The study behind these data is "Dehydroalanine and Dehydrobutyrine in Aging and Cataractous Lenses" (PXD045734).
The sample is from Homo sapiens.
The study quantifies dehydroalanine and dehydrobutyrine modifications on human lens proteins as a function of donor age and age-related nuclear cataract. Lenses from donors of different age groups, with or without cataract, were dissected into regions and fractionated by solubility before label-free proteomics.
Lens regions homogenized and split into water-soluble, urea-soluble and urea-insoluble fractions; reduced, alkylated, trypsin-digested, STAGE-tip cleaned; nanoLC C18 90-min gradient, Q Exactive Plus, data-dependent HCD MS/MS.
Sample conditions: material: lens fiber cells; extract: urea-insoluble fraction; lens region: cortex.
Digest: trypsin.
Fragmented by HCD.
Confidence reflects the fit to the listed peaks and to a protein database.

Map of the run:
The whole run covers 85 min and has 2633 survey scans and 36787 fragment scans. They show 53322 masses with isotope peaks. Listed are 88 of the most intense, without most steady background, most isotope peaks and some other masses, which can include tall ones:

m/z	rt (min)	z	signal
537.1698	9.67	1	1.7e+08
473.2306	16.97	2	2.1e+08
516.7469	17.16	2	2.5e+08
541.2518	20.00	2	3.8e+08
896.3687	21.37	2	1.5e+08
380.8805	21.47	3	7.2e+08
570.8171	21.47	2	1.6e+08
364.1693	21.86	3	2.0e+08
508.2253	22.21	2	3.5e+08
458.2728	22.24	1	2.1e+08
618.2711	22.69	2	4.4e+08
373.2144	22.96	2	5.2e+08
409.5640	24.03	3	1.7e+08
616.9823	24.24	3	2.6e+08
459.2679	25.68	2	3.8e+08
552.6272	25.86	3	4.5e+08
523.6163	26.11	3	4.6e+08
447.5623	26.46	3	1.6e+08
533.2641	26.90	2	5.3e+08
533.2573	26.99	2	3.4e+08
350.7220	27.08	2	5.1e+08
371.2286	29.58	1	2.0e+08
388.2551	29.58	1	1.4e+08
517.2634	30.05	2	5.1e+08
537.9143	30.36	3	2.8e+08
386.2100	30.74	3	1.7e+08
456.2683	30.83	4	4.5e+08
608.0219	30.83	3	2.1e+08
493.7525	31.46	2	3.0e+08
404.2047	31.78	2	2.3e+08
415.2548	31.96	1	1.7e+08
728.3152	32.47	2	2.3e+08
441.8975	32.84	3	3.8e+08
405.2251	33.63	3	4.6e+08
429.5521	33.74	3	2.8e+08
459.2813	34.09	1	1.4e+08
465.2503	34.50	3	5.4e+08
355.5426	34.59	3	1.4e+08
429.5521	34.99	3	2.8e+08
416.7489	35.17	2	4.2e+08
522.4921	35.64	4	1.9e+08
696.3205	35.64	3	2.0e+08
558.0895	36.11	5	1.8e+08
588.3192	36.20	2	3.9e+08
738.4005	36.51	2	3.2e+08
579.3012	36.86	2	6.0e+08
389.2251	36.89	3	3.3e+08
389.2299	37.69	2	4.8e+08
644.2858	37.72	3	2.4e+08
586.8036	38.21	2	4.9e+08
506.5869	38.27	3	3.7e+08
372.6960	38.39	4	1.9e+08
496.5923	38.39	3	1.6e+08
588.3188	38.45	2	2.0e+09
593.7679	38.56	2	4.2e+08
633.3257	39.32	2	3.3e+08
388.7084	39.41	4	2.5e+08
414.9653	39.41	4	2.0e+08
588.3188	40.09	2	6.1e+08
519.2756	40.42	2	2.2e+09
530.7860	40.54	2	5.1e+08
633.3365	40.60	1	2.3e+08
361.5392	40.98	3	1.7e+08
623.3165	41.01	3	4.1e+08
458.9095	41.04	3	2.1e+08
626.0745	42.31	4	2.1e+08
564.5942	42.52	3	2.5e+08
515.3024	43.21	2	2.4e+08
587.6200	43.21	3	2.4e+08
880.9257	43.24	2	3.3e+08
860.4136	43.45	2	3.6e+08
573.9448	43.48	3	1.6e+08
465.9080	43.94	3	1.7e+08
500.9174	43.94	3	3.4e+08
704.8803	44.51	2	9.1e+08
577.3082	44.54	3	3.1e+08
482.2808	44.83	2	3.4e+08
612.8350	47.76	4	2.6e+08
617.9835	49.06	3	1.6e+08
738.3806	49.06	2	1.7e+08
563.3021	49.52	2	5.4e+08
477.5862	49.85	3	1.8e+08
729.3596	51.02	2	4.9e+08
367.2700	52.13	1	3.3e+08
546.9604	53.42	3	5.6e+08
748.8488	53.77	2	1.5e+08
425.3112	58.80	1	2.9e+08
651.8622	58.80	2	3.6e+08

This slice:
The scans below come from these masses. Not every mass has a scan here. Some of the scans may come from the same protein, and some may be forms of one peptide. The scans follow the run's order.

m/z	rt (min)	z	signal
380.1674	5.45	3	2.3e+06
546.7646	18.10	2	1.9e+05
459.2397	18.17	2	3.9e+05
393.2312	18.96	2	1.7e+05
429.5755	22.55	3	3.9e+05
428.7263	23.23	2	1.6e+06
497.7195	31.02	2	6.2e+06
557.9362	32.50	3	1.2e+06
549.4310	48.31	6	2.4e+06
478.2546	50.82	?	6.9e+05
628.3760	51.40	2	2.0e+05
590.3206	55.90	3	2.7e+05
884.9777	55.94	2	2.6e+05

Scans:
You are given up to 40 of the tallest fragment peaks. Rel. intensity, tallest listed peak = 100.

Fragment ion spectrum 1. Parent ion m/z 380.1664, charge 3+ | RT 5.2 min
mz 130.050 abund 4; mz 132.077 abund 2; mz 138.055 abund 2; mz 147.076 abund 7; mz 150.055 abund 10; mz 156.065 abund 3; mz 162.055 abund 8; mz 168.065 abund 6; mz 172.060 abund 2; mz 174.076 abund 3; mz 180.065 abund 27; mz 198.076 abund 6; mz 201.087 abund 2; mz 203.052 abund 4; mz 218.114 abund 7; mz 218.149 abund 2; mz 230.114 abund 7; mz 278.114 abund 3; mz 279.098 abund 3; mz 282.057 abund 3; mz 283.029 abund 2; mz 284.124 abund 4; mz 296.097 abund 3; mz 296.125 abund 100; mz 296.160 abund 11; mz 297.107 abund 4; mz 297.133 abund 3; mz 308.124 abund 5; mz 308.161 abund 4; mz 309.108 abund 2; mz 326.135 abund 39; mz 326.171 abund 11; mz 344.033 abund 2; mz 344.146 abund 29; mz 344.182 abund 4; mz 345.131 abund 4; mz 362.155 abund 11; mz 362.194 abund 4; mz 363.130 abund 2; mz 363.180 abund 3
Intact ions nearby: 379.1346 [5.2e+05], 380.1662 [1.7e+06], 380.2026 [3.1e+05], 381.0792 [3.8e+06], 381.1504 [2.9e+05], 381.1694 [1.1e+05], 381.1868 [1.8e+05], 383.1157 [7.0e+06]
Fragment ions: no ion series assigned
First choice: no confident match

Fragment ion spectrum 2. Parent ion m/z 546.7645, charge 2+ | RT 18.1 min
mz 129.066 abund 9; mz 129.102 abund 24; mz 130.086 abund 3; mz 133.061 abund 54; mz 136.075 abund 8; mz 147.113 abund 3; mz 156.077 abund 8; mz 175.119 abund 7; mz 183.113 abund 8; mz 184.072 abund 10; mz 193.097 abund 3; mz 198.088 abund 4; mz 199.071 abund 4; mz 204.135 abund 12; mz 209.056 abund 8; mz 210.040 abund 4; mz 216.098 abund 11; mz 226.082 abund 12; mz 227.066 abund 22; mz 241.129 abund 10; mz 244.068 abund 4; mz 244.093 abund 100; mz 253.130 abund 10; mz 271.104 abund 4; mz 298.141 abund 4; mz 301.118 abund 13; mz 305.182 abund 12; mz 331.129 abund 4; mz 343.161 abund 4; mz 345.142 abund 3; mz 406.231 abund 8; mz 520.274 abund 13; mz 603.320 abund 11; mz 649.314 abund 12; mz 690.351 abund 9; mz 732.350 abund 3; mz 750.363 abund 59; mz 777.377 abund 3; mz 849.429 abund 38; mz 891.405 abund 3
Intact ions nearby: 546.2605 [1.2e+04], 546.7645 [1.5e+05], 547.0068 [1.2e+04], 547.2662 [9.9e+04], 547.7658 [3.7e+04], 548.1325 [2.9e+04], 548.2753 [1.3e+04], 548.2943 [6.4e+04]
Fragment ions: 147.113 (y1), 204.135 (y2), 305.182 (y3), 406.231 (y4), 520.274 (y5), 649.314 (y6), 750.363 (y7), 849.429 (y8), 244.093 (b2), 343.161 (b3), 129.102 (y1-18), 130.086 (y1-17), 732.350 (y7-18), 226.082 (b2-18), 227.066 (b2-17), 216.098 (a2), 345.142 (int(TEN))
First choice: DQVTENTTGK, probability 0.99

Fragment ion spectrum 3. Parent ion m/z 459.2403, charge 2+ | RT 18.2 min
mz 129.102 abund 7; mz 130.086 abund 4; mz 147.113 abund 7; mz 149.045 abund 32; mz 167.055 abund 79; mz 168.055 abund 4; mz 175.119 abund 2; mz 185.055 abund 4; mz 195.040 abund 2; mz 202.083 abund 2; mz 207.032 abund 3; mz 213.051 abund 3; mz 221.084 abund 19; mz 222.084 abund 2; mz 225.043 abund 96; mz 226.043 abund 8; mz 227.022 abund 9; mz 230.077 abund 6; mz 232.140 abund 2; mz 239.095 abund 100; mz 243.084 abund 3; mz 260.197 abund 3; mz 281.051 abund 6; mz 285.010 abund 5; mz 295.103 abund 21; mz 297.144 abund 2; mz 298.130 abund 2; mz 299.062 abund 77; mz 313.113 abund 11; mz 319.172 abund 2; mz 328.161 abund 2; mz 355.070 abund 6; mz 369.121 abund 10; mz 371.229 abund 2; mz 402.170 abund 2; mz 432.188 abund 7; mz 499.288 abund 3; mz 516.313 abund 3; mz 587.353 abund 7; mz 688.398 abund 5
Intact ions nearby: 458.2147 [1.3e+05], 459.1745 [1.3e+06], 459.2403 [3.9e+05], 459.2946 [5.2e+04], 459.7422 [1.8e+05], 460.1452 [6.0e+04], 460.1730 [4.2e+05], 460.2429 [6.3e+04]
Fragment ions: 147.113 (y1), 260.197 (y2), 516.313 (y4), 587.353 (y5), 688.398 (y6), 230.077 (b2), 129.102 (y1-18), 130.086 (y1-17), 371.229 (y3-17), 499.288 (y4-17), 213.051 (b2-17), 313.113 (b3-18), 202.083 (a2)
First choice: DNTAQQIK, probability 0.90

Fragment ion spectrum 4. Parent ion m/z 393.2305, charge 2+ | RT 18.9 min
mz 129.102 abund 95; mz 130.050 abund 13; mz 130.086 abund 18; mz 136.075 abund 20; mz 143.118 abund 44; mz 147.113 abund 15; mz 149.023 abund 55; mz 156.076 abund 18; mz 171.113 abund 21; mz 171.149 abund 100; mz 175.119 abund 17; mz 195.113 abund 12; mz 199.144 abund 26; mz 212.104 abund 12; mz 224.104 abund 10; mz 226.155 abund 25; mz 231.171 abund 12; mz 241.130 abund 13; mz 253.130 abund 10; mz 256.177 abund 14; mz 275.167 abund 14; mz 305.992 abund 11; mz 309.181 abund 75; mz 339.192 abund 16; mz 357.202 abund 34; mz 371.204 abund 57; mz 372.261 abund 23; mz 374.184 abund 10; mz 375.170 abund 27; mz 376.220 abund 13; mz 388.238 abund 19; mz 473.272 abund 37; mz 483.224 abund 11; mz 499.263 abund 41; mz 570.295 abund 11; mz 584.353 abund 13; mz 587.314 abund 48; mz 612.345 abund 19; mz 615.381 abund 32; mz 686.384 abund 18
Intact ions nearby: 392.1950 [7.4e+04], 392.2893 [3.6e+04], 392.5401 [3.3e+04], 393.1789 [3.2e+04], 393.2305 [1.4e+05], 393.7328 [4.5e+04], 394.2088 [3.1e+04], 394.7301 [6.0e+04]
Fragment ions: 147.113 (y1), 275.167 (y2), 376.220 (y3), 473.272 (y4), 587.314 (y5), 686.384 (y6), 199.144 (b2), 129.102 (y1-18), 130.086 (y1-17), 171.149 (a2)
First choice: VVNPTQK, probability 0.95

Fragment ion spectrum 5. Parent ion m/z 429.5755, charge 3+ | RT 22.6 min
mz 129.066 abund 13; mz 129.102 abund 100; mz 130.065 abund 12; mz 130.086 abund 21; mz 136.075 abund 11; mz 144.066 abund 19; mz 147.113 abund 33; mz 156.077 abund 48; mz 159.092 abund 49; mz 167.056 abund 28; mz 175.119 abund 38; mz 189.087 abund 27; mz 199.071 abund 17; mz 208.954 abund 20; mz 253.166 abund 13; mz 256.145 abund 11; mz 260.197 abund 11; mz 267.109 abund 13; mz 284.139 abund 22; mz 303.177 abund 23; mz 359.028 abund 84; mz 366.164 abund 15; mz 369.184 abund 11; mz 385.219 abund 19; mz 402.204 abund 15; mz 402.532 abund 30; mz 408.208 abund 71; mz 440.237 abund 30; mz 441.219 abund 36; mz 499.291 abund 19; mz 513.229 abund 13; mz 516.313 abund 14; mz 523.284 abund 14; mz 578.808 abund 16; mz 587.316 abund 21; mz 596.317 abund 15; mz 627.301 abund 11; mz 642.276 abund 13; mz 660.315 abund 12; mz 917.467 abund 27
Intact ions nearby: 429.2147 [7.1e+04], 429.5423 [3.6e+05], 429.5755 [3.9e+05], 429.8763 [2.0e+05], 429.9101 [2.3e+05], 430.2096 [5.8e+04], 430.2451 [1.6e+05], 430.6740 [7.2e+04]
Compared with scan 3, this peptide measures about 369.24 Da heavier. The peaks in common include that scan's y1, y2 and y4.
Fragment ions: 147.113 (y1), 260.197 (y2), 516.313 (y4), 917.467 (y8), 523.284 (y9(2+)), 587.316 (y11(2+)), 129.102 (y1-18), 130.086 (y1-17), 499.291 (y4-17)
First choice: LGAKDNTAQQIK, probability 0.99

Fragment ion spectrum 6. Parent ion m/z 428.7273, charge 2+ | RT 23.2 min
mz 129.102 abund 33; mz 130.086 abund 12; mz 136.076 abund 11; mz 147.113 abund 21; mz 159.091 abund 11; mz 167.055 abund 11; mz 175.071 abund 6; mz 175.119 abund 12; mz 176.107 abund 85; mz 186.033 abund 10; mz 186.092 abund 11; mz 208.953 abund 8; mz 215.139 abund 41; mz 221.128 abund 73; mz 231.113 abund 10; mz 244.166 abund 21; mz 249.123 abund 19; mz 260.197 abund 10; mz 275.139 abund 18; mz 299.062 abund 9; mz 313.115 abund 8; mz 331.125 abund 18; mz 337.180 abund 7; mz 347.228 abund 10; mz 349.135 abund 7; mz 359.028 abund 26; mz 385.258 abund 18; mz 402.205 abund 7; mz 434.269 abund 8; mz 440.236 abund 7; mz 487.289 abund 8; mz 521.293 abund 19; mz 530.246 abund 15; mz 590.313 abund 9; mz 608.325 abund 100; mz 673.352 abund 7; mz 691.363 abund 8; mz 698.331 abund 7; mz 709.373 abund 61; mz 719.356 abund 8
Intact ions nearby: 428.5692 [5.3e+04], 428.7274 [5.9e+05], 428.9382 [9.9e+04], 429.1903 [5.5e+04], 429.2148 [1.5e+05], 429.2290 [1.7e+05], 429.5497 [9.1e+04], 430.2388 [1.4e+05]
Fragment ions: 147.113 (y1), 260.197 (y2), 347.228 (y3), 521.293 (y5), 608.325 (y6), 709.373 (y7), 249.123 (b2), 129.102 (y1-18), 130.086 (y1-17), 590.313 (y6-18), 691.363 (y7-18), 231.113 (b2-18), 221.128 (a2), 175.071 (int(SS)), 349.135 (int(SSSS))
First choice: FTSSSSIK, probability 0.99

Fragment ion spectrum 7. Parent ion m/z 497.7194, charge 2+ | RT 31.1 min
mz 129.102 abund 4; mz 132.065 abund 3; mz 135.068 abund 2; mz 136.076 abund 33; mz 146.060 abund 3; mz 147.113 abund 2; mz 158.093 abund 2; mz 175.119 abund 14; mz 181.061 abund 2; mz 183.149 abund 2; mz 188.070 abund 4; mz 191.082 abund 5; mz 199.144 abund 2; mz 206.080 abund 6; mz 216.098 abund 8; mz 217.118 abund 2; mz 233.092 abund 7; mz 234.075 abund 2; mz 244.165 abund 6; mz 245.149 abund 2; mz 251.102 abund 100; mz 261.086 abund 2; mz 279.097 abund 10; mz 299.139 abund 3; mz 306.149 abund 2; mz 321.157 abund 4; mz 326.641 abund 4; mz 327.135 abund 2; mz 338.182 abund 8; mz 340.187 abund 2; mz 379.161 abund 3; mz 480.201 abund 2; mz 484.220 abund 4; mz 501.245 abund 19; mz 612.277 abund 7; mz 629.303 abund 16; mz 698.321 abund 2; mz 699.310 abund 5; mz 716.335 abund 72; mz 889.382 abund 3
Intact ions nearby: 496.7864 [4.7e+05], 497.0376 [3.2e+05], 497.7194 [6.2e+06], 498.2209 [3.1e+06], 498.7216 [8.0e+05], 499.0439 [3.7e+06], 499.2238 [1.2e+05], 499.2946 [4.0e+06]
Fragment ions: 175.119 (y1), 338.182 (y2), 501.245 (y3), 629.303 (y4), 716.335 (y5), 279.097 (b2), 158.093 (y1-17), 321.157 (y2-17), 484.220 (y3-17), 612.277 (y4-17), 698.321 (y5-18), 699.310 (y5-17), 261.086 (b2-18), 251.102 (a2), 216.098 (int(SQ)), 299.139 (int(YY-28)), 327.135 (int(YY)), 379.161 (int(YSQ)), 136.076 (immonium Y)
First choice: DYSQYYR, probability 0.99

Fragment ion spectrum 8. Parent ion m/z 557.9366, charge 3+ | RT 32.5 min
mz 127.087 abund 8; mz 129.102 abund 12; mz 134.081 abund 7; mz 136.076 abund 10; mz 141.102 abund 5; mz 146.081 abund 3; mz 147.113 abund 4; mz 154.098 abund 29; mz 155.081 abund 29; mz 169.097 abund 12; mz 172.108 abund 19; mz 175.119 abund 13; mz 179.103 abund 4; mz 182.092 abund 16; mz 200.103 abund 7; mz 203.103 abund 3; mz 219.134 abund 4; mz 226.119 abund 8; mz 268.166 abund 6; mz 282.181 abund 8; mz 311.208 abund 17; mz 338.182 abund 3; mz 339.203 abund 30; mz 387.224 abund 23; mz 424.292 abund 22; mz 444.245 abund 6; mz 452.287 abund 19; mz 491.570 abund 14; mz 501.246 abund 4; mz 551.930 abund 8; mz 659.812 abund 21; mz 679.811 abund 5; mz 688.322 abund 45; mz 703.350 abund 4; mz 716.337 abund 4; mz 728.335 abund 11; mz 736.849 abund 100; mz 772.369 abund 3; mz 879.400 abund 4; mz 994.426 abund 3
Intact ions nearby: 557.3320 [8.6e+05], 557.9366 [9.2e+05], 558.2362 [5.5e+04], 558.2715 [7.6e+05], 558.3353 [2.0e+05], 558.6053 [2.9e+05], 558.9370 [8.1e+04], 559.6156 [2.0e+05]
Compared with scan 7, the neutral mass is about 677.36 Da heavier. The peaks in common include scan 7's y1, y2, y3 and y5.
Fragment ions: 175.119 (y1), 338.182 (y2), 501.246 (y3), 716.337 (y5), 879.400 (y6), 994.426 (y7), 659.812 (y10(2+)), 688.322 (y11(2+)), 736.849 (y12(2+)), 491.570 (y12(3+)), 772.369 (y13(2+)), 200.103 (b2), 679.811 (y11-17(2+)), 728.335 (y12-17(2+)), 182.092 (b2-18), 172.108 (a2), 551.930 (prec-18(3+)), 127.087 (int(PG-28)), 141.102 (int(AP-28)), 155.081 (int(PG)), 169.097 (int(AP)), 226.119 (int(APG)), 136.076 (immonium Y)
First choice: QAPGPARDYSQYYR, probability 0.99

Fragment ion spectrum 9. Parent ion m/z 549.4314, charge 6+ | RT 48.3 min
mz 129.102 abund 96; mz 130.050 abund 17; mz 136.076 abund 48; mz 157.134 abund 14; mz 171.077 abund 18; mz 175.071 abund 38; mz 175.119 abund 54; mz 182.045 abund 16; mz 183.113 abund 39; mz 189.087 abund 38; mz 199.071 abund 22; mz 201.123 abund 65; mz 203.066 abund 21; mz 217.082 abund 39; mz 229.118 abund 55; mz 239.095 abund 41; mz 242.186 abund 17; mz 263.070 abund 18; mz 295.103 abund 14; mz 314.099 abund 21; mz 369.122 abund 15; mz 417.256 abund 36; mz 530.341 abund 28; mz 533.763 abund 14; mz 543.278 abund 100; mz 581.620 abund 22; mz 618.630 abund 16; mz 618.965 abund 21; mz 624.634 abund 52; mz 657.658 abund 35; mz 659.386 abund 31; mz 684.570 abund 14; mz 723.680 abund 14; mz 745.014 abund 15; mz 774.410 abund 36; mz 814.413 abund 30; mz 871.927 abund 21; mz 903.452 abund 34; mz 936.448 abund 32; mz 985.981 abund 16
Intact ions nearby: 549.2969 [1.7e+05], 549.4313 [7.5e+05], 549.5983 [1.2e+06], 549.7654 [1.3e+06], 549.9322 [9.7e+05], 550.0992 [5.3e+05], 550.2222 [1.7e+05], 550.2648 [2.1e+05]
Fragment ions: no ion series assigned
First choice: no reliable match

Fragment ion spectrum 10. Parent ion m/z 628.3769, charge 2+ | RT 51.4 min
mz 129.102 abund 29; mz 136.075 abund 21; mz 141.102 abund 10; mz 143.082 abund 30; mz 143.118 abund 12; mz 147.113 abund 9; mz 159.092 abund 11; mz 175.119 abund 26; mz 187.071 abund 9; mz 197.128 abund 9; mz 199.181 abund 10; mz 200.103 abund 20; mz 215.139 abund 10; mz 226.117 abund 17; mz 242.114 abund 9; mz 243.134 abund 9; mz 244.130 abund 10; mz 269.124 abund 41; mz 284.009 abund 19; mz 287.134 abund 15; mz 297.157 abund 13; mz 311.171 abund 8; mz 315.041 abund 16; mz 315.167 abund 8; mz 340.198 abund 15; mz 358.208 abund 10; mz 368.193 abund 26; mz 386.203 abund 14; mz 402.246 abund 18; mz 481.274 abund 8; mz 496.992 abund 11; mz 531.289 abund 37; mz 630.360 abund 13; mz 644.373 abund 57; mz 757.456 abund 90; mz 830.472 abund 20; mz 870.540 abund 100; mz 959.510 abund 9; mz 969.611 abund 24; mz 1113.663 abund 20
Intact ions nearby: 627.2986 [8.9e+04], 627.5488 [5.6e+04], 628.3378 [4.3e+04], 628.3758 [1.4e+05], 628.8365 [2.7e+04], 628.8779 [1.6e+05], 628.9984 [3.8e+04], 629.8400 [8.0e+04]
Fragment ions: 175.119 (y1), 402.246 (y3), 531.289 (y4), 644.373 (y5), 757.456 (y6), 870.540 (y7), 969.611 (y8), 1113.663 (y10), 143.082 (b2), 200.103 (b3), 287.134 (b4), 386.203 (b5), 269.124 (b4-18), 368.193 (b5-18), 481.274 (b6-18), 358.208 (a5), 215.139 (int(LE-28)), 226.117 (int(GSV-18)), 243.134 (int(LE)), 244.130 (int(GSV)), 315.167 (int(AGSV))
First choice: AAGSVILLENLR, probability 0.99

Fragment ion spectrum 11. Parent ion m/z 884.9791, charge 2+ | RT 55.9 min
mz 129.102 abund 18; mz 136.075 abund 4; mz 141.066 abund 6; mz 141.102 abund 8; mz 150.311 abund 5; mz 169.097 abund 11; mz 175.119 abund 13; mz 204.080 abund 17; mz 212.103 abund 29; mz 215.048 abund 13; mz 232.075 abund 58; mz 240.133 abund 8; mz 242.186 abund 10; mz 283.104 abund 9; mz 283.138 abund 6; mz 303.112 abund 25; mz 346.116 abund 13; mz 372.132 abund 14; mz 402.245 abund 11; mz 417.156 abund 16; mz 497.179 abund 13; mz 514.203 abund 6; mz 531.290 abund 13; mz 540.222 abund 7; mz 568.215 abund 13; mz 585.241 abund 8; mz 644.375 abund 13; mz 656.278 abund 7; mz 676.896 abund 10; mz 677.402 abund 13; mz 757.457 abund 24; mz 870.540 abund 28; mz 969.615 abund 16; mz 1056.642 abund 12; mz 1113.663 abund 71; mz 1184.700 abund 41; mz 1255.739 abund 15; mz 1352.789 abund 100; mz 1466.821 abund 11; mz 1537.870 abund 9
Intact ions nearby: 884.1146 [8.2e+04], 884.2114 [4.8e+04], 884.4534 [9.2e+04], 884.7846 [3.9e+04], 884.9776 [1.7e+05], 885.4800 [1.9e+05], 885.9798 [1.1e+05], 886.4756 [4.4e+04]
Compared with scan 10, this peptide measures about 513.20 Da heavier. Shared peaks include scan 10's y1, y3, y4, y5, y6, y7, y8 and y10. Moved by the same mass: scan 10's b2 to 656.278 (b7 here).
Fragment ions: 175.119 (y1), 402.245 (y3), 531.290 (y4), 644.375 (y5), 757.457 (y6), 870.540 (y7), 969.615 (y8), 1056.642 (y9), 1113.663 (y10), 1184.700 (y11), 1255.739 (y12), 1352.789 (y13), 676.896 (y13(2+)), 1466.821 (y14), 1537.870 (y15), 232.075 (b2), 303.112 (b3), 417.156 (b4), 514.203 (b5), 585.241 (b6), 656.278 (b7), 497.179 (b5-17), 568.215 (b6-17), 204.080 (a2), 141.102 (int(PA-28)), 169.097 (int(PA)), 212.103 (int(NP)), 240.133 (int(PAA)), 283.138 (int(ANP)), 346.116 (int(C(cam)AN)), 677.402 (y13(2+) 13C)
First choice: AC(cam)ANPAAGSVILLENLR, probability 0.99

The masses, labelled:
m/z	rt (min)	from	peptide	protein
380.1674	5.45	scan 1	not assigned	-
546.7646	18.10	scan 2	DQVTENTTGK	SERPINB3
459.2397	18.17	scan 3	DNTAQQIK	SERPINB3
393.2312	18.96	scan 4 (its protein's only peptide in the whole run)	VVNPTQK	SERPINA1 (or a close relative) (rests on one peptide)
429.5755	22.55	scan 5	LGAKDNTAQQIK	SERPINB3
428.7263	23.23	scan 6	FTSSSSIK	KRT17 (or a close relative), a contaminant
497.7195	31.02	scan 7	DYSQYYR	KRT17 (or a close relative), a contaminant
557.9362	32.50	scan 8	QAPGPARDYSQYYR	KRT17 (or a close relative), a contaminant
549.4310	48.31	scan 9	not assigned	-
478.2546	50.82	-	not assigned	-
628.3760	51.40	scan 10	AAGSVILLENLR	PGK1
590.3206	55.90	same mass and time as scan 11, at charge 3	AC(cam)ANPAAGSVILLENLR	PGK1
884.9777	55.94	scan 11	AC(cam)ANPAAGSVILLENLR	PGK1

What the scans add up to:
- Scans 2, 3 and 5: 3 peptides of Serpin B3 (SERPINB3, P29508). These scans cover residues 43-54 and 60-69 of its 390 residues.
- Scans 6, 7 and 8: 3 peptides of Keratin, type I cytoskeletal 17 (KRT17, Q04695), a common contaminant. These scans cover residues 8-15 and 123-136 of its 432 residues.
- Scans 10 and 11: 2 peptides of Phosphoglycerate kinase 1 (PGK1, P00558). These scans cover residues 107-123 of its 417 residues.